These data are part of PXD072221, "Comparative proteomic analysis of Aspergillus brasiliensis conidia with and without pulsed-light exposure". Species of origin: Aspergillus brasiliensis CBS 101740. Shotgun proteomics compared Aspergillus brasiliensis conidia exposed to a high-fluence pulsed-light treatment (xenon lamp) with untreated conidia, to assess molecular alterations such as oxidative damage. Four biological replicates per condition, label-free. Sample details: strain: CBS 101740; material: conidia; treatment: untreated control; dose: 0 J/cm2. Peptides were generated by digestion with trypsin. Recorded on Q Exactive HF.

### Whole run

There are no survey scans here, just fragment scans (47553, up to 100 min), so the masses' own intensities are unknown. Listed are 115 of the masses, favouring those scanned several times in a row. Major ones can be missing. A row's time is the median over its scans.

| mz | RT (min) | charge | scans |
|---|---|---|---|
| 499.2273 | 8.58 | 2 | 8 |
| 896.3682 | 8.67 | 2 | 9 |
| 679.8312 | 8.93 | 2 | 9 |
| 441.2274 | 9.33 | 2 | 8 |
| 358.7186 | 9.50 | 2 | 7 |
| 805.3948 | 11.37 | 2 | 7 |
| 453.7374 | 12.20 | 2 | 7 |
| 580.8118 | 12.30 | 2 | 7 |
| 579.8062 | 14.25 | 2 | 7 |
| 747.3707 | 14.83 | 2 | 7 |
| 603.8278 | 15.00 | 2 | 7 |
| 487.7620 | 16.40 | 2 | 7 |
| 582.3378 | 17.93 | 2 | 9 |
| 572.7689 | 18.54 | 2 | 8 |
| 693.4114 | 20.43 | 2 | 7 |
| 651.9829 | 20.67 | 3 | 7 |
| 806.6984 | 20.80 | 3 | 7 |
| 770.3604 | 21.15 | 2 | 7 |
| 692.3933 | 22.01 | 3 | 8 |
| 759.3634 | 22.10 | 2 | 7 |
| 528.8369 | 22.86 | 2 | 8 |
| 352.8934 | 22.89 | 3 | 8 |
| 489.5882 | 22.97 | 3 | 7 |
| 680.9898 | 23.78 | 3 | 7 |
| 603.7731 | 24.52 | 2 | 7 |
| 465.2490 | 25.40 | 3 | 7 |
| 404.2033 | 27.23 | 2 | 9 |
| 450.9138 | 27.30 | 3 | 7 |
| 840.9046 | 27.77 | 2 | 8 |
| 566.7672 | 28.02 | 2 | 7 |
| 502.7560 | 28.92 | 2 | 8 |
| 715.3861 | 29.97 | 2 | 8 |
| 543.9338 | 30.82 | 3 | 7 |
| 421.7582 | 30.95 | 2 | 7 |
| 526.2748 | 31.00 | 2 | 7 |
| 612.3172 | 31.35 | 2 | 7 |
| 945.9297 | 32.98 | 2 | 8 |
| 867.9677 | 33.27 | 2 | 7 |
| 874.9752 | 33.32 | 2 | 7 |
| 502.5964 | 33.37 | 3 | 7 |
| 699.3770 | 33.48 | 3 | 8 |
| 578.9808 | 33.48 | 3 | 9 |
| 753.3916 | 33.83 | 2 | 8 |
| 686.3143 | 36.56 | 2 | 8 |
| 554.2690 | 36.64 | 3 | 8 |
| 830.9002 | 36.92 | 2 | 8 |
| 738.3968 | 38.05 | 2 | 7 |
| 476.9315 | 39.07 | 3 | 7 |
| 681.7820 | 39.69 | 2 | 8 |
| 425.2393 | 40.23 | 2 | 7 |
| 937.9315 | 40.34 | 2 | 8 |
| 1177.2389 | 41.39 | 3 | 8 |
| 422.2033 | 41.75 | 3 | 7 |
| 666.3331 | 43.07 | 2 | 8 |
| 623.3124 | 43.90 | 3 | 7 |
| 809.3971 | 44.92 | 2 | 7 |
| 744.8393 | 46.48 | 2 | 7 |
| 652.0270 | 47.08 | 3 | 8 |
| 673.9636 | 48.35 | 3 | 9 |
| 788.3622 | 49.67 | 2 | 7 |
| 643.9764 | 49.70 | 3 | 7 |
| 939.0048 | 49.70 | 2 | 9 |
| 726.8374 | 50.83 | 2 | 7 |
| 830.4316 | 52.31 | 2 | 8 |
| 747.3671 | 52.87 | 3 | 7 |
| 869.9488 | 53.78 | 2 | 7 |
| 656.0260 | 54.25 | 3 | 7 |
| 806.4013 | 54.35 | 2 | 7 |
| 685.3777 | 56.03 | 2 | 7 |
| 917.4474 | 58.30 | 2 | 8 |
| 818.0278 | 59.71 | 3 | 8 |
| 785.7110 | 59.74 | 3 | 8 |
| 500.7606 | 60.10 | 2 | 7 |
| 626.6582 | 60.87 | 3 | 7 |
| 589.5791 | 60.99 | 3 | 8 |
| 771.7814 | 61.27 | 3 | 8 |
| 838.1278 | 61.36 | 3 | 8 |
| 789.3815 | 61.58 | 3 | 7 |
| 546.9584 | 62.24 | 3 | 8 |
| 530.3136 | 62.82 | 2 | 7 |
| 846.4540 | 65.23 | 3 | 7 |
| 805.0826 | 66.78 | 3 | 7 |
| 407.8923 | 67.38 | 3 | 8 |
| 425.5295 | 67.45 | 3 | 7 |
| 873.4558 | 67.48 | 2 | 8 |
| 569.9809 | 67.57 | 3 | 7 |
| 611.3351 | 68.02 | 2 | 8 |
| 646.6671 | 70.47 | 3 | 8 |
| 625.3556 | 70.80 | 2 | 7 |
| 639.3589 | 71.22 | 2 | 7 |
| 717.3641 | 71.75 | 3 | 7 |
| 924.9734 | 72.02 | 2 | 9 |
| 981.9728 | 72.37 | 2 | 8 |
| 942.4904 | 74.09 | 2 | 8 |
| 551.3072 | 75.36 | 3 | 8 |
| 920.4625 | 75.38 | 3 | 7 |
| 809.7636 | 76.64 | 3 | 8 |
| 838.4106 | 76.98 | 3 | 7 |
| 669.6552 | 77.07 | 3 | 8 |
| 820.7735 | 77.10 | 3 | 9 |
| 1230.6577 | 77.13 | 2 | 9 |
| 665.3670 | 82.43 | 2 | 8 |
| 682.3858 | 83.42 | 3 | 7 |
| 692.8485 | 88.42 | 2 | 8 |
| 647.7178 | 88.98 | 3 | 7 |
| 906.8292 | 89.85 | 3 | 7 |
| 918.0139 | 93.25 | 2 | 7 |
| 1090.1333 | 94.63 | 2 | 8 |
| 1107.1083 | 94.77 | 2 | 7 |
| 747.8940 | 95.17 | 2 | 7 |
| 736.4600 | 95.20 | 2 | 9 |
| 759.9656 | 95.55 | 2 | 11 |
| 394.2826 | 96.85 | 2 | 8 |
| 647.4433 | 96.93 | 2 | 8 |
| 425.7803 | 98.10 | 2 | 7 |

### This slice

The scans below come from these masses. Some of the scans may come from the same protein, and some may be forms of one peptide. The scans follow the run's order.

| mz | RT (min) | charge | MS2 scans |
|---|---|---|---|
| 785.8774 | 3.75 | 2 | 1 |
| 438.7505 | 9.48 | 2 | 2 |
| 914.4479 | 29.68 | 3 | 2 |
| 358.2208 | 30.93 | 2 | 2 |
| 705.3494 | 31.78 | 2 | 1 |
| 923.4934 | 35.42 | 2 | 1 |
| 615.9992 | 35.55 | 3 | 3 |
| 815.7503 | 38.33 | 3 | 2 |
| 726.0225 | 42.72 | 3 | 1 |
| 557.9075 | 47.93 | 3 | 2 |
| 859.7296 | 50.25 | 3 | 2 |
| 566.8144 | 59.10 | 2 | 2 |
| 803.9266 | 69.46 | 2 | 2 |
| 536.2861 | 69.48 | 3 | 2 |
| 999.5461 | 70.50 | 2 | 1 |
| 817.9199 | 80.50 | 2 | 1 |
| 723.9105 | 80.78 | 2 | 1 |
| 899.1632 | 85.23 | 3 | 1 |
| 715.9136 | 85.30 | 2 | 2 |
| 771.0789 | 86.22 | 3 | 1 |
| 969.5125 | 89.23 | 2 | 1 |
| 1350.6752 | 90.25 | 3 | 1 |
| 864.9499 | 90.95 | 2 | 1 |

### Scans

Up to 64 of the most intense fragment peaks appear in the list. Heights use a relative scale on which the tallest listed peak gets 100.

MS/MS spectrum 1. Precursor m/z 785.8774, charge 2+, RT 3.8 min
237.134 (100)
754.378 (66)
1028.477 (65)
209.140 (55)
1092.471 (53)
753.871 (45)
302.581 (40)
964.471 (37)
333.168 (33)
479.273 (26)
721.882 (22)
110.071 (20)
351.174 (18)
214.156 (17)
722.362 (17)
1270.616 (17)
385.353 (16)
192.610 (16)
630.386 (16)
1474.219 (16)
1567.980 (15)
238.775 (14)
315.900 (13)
Ions assigned:
  1092.471 y10
  237.134 b2
  351.174 b3
  479.273 b4
  1028.477 y10-CH4SO
  1270.616 y12-CH4SO
  333.168 b3-H2O
  209.140 a2
  110.071 immonium H
Proposed sequence: HVNKPPVSGGEM[+15.9949]M[+15.9949]R, probability 0.60
Protein: Fimbrin (ASPBRDRAFT_59044, A0A1L9U7G7), if the peptide is right

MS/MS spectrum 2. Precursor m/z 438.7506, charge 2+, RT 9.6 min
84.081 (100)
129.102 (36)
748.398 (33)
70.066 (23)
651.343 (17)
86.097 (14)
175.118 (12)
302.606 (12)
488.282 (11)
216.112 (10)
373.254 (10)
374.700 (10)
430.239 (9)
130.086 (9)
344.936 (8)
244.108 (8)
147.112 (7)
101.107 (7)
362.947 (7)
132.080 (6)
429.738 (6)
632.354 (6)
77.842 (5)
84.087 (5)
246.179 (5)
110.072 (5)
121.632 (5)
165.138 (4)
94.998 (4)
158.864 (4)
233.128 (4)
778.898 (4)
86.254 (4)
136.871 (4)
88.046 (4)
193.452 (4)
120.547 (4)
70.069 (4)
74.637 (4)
Ions assigned:
  175.118 y1
  373.254 y3
  488.282 y4
  651.343 y5
  748.398 y6
  374.700 y6^2+
  101.107 a1
  429.738 parent-H2O^2+
  430.239 parent-NH3^2+
  70.066 immonium P
  84.081 immonium K-NH3
Proposed sequence: KPYDVVR, probability 0.99
Protein: Fimbrin (ASPBRDRAFT_59044, A0A1L9U7G7)

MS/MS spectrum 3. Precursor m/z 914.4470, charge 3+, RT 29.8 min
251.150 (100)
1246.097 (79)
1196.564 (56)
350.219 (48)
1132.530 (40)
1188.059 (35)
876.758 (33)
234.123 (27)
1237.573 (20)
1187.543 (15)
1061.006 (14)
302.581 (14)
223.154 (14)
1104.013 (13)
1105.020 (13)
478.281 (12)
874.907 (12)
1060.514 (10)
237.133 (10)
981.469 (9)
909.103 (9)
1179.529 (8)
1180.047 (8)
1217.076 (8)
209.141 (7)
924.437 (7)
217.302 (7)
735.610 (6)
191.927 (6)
Ions assigned:
  874.907 y14^2+
  924.437 y15^2+
  981.469 y16^2+
  1060.514 y18^2+
  1104.013 y19^2+
  1132.530 y20^2+
  1196.564 y21^2+
  1246.097 y22^2+
  251.150 b2
  350.219 b3
  478.281 b4
  1187.543 y21-H2O^2+
  1188.059 y21-NH3^2+
  1237.573 y22-NH3^2+
  223.154 a2
  209.141 int(HV-CO)
  237.133 int(HV)
Proposed sequence: IHVQGSSANVTHTINEDERTEFTR, probability 0.90
Protein: Fimbrin (ASPBRDRAFT_59044, A0A1L9U7G7)

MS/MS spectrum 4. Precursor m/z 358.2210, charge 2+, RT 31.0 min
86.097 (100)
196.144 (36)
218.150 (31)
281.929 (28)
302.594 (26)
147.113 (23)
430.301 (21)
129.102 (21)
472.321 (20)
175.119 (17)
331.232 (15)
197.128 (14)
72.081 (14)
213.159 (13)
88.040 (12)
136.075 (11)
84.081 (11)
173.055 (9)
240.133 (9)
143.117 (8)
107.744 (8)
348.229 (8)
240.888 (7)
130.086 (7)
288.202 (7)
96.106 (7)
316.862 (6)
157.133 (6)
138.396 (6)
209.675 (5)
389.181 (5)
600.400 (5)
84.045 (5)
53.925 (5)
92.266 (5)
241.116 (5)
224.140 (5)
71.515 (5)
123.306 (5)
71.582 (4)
Ions assigned:
  147.113 y1
  218.150 y2
  331.232 y3
  430.301 y4
  173.055 b2
  129.102 y1-H2O
  130.086 y1-NH3
  88.040 a1
  213.159 int(LV)
  72.081 immonium V
  84.081 immonium K-NH3
  86.097 immonium L/I
Proposed sequence: DGLVLAK, probability 0.99
Protein: Fimbrin (ASPBRDRAFT_59044, A0A1L9U7G7)

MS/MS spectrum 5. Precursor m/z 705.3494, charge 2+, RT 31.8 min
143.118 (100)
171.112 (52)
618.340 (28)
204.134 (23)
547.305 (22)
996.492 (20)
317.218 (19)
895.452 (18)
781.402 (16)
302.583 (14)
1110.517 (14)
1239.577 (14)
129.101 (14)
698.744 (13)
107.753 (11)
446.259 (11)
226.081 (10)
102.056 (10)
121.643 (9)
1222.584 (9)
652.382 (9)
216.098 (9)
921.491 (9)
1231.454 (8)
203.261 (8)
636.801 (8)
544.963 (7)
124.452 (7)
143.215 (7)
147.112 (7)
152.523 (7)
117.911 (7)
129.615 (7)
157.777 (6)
Ions assigned:
  147.112 y1
  204.134 y2
  317.218 y3
  446.259 y4
  547.305 y5
  618.340 y6
  781.402 y7
  895.452 y8
  996.492 y9
  1239.577 y11
  171.112 b2
  129.101 y1-H2O
  143.118 a2
  216.098 int(NT)
  102.056 immonium E
Proposed sequence: AVENTNYATELGK, probability 0.99
Protein: Fimbrin (ASPBRDRAFT_59044, A0A1L9U7G7)

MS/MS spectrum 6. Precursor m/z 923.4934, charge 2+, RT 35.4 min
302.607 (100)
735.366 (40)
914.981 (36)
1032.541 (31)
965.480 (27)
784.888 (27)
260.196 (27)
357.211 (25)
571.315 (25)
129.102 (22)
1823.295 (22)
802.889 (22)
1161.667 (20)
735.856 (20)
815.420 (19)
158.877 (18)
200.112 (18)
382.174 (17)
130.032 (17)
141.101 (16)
Ions assigned:
  260.196 y2
  1032.541 y10
  802.889 y15^2+
  357.211 b3
  571.315 b5
  129.102 y1-H2O
  735.366 b14-H2O^2+
  735.856 b14-NH3^2+
  784.888 b15-H2O^2+
  914.981 parent-NH3^2+
Proposed sequence: KLDVDDKGSLDEATVIK, probability 0.90
Protein: Fimbrin (ASPBRDRAFT_59044, A0A1L9U7G7)

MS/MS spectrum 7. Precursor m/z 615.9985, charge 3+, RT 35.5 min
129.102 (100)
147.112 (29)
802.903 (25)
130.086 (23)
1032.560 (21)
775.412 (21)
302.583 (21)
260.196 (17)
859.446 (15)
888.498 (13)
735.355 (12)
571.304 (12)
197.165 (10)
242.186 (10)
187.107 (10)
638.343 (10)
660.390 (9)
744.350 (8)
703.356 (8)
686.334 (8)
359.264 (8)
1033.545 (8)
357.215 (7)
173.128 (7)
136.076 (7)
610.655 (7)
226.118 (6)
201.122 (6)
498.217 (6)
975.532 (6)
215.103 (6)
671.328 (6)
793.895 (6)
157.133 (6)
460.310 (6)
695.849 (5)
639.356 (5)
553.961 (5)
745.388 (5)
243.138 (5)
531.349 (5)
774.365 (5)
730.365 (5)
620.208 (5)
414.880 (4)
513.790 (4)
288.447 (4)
The same neutral mass as scan 6, at another charge and at about the same time. Recurring here: that scan's b3, b5, y2, y10 and y15^2+.
Ions assigned:
  147.112 y1
  260.196 y2
  359.264 y3
  460.310 y4
  531.349 y5
  660.390 y6
  775.412 y7
  888.498 y8
  975.532 y9
  1032.560 y10
  638.343 y12^2+
  695.849 y13^2+
  745.388 y14^2+
  802.903 y15^2+
  859.446 y16^2+
  242.186 b2
  357.215 b3
  571.304 b5
  686.334 b6
  793.895 b15^2+
  129.102 y1-H2O
  130.086 y1-NH3
  735.355 b14-H2O^2+
  173.128 int(SL-CO)
  187.107 int(DV-CO)
  201.122 int(SL)
  215.103 int(DV)
Proposed sequence: KLDVDDKGSLDEATVIK, probability 0.99
Protein: Fimbrin (ASPBRDRAFT_59044, A0A1L9U7G7)

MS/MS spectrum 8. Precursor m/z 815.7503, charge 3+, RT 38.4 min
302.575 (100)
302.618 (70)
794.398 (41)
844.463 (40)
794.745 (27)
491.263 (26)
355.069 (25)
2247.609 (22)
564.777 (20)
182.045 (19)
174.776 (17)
Ions assigned:
  844.463 b7
  491.263 b8^2+
  564.777 b9^2+
Proposed sequence: IRELNAFHM[+15.9949]TENNNIVINSAK as its M+1 isotope, probability 0.55
Protein: Fimbrin (ASPBRDRAFT_59044, A0A1L9U7G7), if the peptide is right

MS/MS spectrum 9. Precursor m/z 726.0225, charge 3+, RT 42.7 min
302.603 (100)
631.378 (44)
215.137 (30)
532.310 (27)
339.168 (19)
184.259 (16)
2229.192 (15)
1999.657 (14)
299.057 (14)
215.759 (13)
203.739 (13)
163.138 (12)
Ions assigned:
  532.310 y5
  631.378 y6
  339.168 b3-H2O
  215.137 a2
Proposed sequence: ELNAFHM[+15.9949]TENNNIVINSAK as its M+1 isotope, probability 0.55
Protein: Fimbrin (ASPBRDRAFT_59044, A0A1L9U7G7), if the peptide is right

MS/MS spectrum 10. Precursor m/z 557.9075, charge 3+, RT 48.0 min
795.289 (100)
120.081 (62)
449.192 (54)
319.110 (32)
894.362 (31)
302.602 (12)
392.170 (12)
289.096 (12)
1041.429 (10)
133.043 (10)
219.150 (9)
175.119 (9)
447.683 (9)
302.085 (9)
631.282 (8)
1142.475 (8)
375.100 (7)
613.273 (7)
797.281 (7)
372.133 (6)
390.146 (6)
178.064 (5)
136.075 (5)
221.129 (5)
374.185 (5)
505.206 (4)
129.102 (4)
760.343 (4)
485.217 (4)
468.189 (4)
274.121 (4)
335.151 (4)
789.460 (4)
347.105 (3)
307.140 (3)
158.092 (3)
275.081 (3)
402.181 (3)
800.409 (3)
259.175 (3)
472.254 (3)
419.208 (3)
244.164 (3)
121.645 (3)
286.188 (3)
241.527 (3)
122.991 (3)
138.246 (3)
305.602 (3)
Ions assigned: no ion series assigned
Proposed sequence: no reliable match

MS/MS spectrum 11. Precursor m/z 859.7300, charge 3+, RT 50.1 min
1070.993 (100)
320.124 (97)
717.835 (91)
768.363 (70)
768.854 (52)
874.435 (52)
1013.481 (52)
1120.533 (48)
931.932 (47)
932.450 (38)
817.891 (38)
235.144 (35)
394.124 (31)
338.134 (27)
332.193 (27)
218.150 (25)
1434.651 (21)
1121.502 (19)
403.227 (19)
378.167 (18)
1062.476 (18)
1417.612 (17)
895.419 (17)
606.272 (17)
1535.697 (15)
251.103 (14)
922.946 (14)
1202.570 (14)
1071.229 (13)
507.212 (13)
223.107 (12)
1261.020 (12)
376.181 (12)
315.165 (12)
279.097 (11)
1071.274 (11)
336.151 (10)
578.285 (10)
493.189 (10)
Ions assigned:
  218.150 y2
  332.193 y3
  403.227 y4
  895.419 y8
  1434.651 y13
  717.835 y13^2+
  1535.697 y14
  768.363 y14^2+
  817.891 y15^2+
  874.435 y16^2+
  1013.481 y18^2+
  1070.993 y19^2+
  1120.533 y20^2+
  338.134 b3
  315.165 y3-NH3
  922.946 y17-H2O^2+
  1062.476 y19-NH3^2+
  320.124 b3-H2O
  223.107 int(SY-CO)
  251.103 int(SY)
  279.097 int(DY)
  378.167 int(YVD)
  394.124 int(DYD)
  507.212 int(DYDL)
Proposed sequence: SSYVDYDLVTPGRNDEEAYANAK, probability 0.99
Protein: Fimbrin (ASPBRDRAFT_59044, A0A1L9U7G7)

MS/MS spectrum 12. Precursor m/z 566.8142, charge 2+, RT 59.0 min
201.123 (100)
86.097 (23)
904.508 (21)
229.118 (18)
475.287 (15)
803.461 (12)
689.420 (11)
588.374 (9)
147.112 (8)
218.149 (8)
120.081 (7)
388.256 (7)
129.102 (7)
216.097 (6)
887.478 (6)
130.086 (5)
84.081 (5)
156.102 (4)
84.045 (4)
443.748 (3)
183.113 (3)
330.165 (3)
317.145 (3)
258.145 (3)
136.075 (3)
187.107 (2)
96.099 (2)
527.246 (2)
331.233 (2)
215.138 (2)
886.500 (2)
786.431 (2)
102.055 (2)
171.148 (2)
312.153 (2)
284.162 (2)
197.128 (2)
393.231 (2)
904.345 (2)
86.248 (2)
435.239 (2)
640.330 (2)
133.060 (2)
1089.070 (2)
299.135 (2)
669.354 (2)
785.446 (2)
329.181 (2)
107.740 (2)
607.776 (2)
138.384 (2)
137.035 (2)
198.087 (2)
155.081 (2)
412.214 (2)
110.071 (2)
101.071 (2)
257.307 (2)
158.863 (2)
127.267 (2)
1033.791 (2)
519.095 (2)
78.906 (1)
Ions assigned:
  147.112 y1
  218.149 y2
  331.233 y3
  388.256 y4
  475.287 y5
  588.374 y6
  689.420 y7
  803.461 y8
  904.508 y9
  229.118 b2
  330.165 b3
  129.102 y1-H2O
  130.086 y1-NH3
  785.446 y8-H2O
  786.431 y8-NH3
  393.231 y8-H2O^2+
  886.500 y9-H2O
  887.478 y9-NH3
  443.748 y9-H2O^2+
  312.153 b3-H2O
  527.246 b5-H2O
  640.330 b6-H2O
  201.123 a2
  197.128 int(IT-H2O)
  198.087 int(TN-H2O)
  215.138 int(IT)
  216.097 int(TN)
  258.145 int(LSG)
  299.135 int(TNT-H2O)
  317.145 int(TNT)
  329.181 int(ITN)
  84.081 immonium K-NH3
  86.097 immonium L/I
Proposed sequence: DITNTLSGLAK, probability 0.99
Protein: Fimbrin (ASPBRDRAFT_59044, A0A1L9U7G7)

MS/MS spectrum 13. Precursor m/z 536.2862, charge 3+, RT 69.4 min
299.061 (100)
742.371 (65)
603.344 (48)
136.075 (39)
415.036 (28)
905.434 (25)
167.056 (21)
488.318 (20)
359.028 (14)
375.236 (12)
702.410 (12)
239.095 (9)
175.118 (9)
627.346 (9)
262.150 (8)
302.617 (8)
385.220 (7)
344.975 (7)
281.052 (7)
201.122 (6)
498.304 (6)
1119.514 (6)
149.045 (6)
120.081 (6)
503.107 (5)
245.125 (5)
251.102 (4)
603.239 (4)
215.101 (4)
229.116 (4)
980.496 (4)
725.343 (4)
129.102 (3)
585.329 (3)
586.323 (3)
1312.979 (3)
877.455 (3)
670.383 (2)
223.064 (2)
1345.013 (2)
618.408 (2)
Ions assigned:
  175.118 y1
  262.150 y2
  375.236 y3
  488.318 y4
  603.344 y5
  702.410 y6
  980.496 y8
  385.220 b3
  498.304 b4
  627.346 b5
  742.371 b6
  905.434 b7
  1119.514 b9
  245.125 y2-NH3
  585.329 y5-H2O
  586.323 y5-NH3
  120.081 b2-NH3^2+
  725.343 b6-NH3
  201.122 int(IS)
  215.101 int(VD)
  229.116 int(VE)
  136.075 immonium Y
Proposed sequence: RVELEDYVDLISR, probability 0.99
Protein: Fimbrin (ASPBRDRAFT_59044, A0A1L9U7G7)

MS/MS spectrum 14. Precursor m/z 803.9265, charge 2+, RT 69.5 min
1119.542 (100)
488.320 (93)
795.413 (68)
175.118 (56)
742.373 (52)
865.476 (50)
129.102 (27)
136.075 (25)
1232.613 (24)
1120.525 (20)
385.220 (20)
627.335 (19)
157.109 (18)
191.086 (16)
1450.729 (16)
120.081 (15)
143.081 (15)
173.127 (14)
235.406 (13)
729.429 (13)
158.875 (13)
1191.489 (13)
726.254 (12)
Same neutral mass as scan 13, in a different charge state and at about the same time. The peaks in common include that scan's b3, b5, b6, y1 and y4.
Ions assigned:
  175.118 y1
  488.320 y4
  865.476 y7
  1450.729 y12
  385.220 b3
  627.335 b5
  742.373 b6
  1119.542 b9
  1232.613 b10
  157.109 y1-H2O
  795.413 parent-NH3^2+
  136.075 immonium Y
Proposed sequence: RVELEDYVDLISR, probability 0.99
Protein: Fimbrin (ASPBRDRAFT_59044, A0A1L9U7G7)

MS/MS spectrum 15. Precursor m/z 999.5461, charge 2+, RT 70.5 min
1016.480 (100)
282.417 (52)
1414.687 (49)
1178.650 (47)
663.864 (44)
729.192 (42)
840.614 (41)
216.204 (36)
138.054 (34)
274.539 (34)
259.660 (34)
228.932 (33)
Ions assigned:
  1016.480 y8
  1414.687 y11
Proposed sequence: KLGATIWLVPEDIC[+57.0215]QVR, probability 0.60
Protein: Fimbrin (ASPBRDRAFT_59044, A0A1L9U7G7), if the peptide is right

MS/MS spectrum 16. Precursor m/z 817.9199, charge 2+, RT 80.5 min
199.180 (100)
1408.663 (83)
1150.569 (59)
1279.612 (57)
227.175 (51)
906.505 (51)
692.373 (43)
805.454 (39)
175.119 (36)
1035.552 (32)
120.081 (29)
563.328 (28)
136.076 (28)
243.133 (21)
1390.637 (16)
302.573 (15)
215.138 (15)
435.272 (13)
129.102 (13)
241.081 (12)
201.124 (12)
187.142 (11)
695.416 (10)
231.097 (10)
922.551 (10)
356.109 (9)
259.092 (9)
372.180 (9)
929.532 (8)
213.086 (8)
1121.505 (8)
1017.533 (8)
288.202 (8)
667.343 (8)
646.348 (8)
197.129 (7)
Ions assigned:
  175.119 y1
  288.202 y2
  435.272 y3
  563.328 y4
  692.373 y5
  805.454 y6
  906.505 y7
  1035.552 y8
  1150.569 y9
  1279.612 y10
  1408.663 y11
  227.175 b2
  1017.533 y8-H2O
  1390.637 y11-H2O
  199.180 a2
  187.142 int(TL-CO)
  197.129 int(TL-H2O)
  213.086 int(ET-H2O)
  215.138 int(TL)
  231.097 int(ET)
  241.081 int(EE-H2O)
  243.133 int(LE)
  259.092 int(EE)
  120.081 immonium F
Proposed sequence: LLEEDETLEQFLR, probability 0.99
Protein: Fimbrin (ASPBRDRAFT_59044, A0A1L9U7G7)

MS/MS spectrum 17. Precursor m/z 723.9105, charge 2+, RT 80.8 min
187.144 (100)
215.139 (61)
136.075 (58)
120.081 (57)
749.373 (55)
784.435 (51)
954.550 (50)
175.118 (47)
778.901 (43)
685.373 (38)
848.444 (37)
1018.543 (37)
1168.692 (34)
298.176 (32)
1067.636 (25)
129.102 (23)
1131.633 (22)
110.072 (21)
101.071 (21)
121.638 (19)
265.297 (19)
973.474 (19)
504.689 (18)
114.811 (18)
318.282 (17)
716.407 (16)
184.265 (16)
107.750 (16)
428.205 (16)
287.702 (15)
Ions assigned:
  175.118 y1
  749.373 y5
  848.444 y6
  1018.543 y8
  1131.633 y9
  215.139 b2
  685.373 y5-CH4SO
  954.550 y8-CH4SO
  1067.636 y9-CH4SO
  298.176 b3-H2O
  187.144 a2
  101.071 immonium Q
Proposed sequence: TLTLGLVWQLM[+15.9949]R, probability 0.99
Protein: Fimbrin (ASPBRDRAFT_59044, A0A1L9U7G7)

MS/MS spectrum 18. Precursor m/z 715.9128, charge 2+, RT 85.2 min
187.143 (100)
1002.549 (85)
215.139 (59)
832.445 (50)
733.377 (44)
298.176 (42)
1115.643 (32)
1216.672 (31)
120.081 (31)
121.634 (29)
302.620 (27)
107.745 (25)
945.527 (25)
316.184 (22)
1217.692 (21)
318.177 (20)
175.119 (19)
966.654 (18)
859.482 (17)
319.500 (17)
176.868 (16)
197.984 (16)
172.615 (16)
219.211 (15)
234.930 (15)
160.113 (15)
Against scan 17, the neutral mass is about 16.00 Da lighter. The peaks in common include scan 17's b2 and y1. Moved by the same mass: scan 17's y5 to 733.377, y6 to 832.445, y8 to 1002.549, y9 to 1115.643.
Ions assigned:
  175.119 y1
  733.377 y5
  832.445 y6
  945.527 y7
  1002.549 y8
  1115.643 y9
  1216.672 y10
  215.139 b2
  316.184 b3
  298.176 b3-H2O
  187.143 a2
Proposed sequence: TLTLGLVWQLMR, probability 0.99
Protein: Fimbrin (ASPBRDRAFT_59044, A0A1L9U7G7)

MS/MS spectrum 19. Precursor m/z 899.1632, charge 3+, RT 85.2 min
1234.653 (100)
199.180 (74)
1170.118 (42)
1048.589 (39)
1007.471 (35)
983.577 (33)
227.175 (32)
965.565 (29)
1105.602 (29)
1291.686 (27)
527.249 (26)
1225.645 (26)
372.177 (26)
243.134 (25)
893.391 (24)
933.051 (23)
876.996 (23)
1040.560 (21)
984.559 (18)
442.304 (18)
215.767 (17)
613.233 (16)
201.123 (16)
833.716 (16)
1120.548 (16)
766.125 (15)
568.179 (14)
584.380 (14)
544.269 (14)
Ions assigned:
  965.565 y8
  933.051 y15^2+
  983.577 y16^2+
  1105.602 y18^2+
  1170.118 y19^2+
  1234.653 y20^2+
  227.175 b2
  1225.645 y20-H2O^2+
  199.180 a2
  243.134 int(LE)
  372.177 int(LEE)
Proposed sequence: LLEEDETLEQFLRLPPEQILLR as its M+1 isotope, probability 0.90
Protein: Fimbrin (ASPBRDRAFT_59044, A0A1L9U7G7)

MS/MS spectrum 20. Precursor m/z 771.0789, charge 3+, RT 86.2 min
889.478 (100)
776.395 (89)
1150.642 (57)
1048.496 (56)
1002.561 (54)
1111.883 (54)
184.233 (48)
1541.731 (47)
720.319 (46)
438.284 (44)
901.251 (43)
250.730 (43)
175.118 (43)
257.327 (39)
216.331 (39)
Ions assigned:
  776.395 y7
  889.478 y8
  1002.561 y9
  1048.496 b10
Proposed sequence: NFKDQSIASGLFLLDVLNGMK as its M+1 isotope, probability 0.90
Protein: Fimbrin (ASPBRDRAFT_59044, A0A1L9U7G7)

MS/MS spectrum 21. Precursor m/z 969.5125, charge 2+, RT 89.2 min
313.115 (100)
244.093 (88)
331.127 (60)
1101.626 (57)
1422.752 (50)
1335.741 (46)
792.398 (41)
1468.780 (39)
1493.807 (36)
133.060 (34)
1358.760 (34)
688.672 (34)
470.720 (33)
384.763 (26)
Ions assigned:
  792.398 y7
  1335.741 y12
  1493.807 y14
  244.093 b2
  331.127 b3
  313.115 b3-H2O
Proposed sequence: DQSIASGLFLLDVLNGM[+15.9949]K as its M+1 isotope, probability 0.90
Protein: Fimbrin (ASPBRDRAFT_59044, A0A1L9U7G7)

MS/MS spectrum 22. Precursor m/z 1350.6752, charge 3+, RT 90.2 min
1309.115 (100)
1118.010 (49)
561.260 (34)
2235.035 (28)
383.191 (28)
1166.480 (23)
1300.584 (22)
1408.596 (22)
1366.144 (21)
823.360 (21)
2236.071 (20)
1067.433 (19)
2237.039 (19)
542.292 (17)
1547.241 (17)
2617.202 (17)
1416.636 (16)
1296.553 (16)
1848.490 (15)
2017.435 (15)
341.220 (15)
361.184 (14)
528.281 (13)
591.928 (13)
Ions assigned:
  361.184 y3
  561.260 y5
  823.360 y7
  1067.433 y9
  1166.480 y10
  2235.035 y19
  1118.010 y19^2+
  2617.202 y23
  1309.115 y23^2+
  341.220 b3
  1300.584 y23-NH3^2+
  542.292 b5-NH3
  383.191 int(PGLD)
Proposed sequence: LNLAFVANLFNTIPGLDPITEEEKLEVEDFDAEGER as its M+2 isotope, probability 0.60 or LNLAFVANLFN[+0.9840]TIPGLDPITEEEKLEVEDFDAEGER as its M+1 isotope, probability 0.25 or LNLAFVAN[+0.9840]LFNTIPGLDPITEEEKLEVEDFDAEGER as its M+1 isotope, probability 0.05
Protein: Fimbrin (ASPBRDRAFT_59044, A0A1L9U7G7)

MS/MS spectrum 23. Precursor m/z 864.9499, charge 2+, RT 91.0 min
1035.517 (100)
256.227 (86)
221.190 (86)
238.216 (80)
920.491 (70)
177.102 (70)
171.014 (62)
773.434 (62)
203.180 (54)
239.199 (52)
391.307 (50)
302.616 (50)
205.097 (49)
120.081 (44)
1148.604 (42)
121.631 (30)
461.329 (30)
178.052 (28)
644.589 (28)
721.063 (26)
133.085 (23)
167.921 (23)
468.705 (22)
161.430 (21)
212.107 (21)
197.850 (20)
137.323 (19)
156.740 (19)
Ions assigned: no ion series assigned
Proposed sequence: no confident match

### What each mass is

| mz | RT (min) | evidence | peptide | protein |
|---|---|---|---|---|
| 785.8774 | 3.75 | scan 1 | HVNKPPVSGGEM[+15.9949]M[+15.9949]R (uncertain) | Fimbrin (A0A1L9U7G7), if the peptide is right |
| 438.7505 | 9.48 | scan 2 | KPYDVVR | Fimbrin (A0A1L9U7G7) |
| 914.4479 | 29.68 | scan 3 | IHVQGSSANVTHTINEDERTEFTR | Fimbrin (A0A1L9U7G7) |
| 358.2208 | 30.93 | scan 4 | DGLVLAK | Fimbrin (A0A1L9U7G7) |
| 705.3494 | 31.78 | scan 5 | AVENTNYATELGK | Fimbrin (A0A1L9U7G7) |
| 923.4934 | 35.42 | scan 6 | KLDVDDKGSLDEATVIK | Fimbrin (A0A1L9U7G7) |
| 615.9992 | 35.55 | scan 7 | KLDVDDKGSLDEATVIK | Fimbrin (A0A1L9U7G7) |
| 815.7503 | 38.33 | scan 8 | IRELNAFHM[+15.9949]TENNNIVINSAK as its M+1 isotope (uncertain) | Fimbrin (A0A1L9U7G7), if the peptide is right |
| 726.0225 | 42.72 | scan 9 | ELNAFHM[+15.9949]TENNNIVINSAK as its M+1 isotope (uncertain) | Fimbrin (A0A1L9U7G7), if the peptide is right |
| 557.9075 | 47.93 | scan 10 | not assigned | - |
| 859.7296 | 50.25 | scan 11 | SSYVDYDLVTPGRNDEEAYANAK | Fimbrin (A0A1L9U7G7) |
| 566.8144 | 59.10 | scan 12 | DITNTLSGLAK | Fimbrin (A0A1L9U7G7) |
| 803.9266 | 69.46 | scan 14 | RVELEDYVDLISR | Fimbrin (A0A1L9U7G7) |
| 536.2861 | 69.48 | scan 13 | RVELEDYVDLISR | Fimbrin (A0A1L9U7G7) |
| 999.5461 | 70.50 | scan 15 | KLGATIWLVPEDIC[+57.0215]QVR (uncertain) | Fimbrin (A0A1L9U7G7), if the peptide is right |
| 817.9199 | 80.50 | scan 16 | LLEEDETLEQFLR | Fimbrin (A0A1L9U7G7) |
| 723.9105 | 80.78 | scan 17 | TLTLGLVWQLM[+15.9949]R | Fimbrin (A0A1L9U7G7) |
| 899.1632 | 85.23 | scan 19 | LLEEDETLEQFLRLPPEQILLR as its M+1 isotope | Fimbrin (A0A1L9U7G7) |
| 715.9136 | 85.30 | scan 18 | TLTLGLVWQLMR | Fimbrin (A0A1L9U7G7) |
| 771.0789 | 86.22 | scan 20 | NFKDQSIASGLFLLDVLNGMK as its M+1 isotope | Fimbrin (A0A1L9U7G7) |
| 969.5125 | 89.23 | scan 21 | DQSIASGLFLLDVLNGM[+15.9949]K as its M+1 isotope | Fimbrin (A0A1L9U7G7) |
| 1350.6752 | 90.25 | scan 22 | LNLAFVANLFNTIPGLDPITEEEKLEVEDFDAEGER as its M+2 isotope (uncertain) | Fimbrin (A0A1L9U7G7) |
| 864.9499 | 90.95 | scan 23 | not assigned | - |

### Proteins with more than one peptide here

- Scans 2, 3, 4, 5, 6, 7, 11, 12, 13, 14, 16, 17, 18, 19, 20, 21 and 22: 14 peptides of Fimbrin (ASPBRDRAFT_59044, A0A1L9U7G7). These scans cover residues 30-46, 54-60, 73-85, 123-146, 177-183, 274-295, 377-412, 475-487, 507-518, 520-530 and 561-604 of its 647 residues. Scans 1, 8, 9 and 15 may belong here too.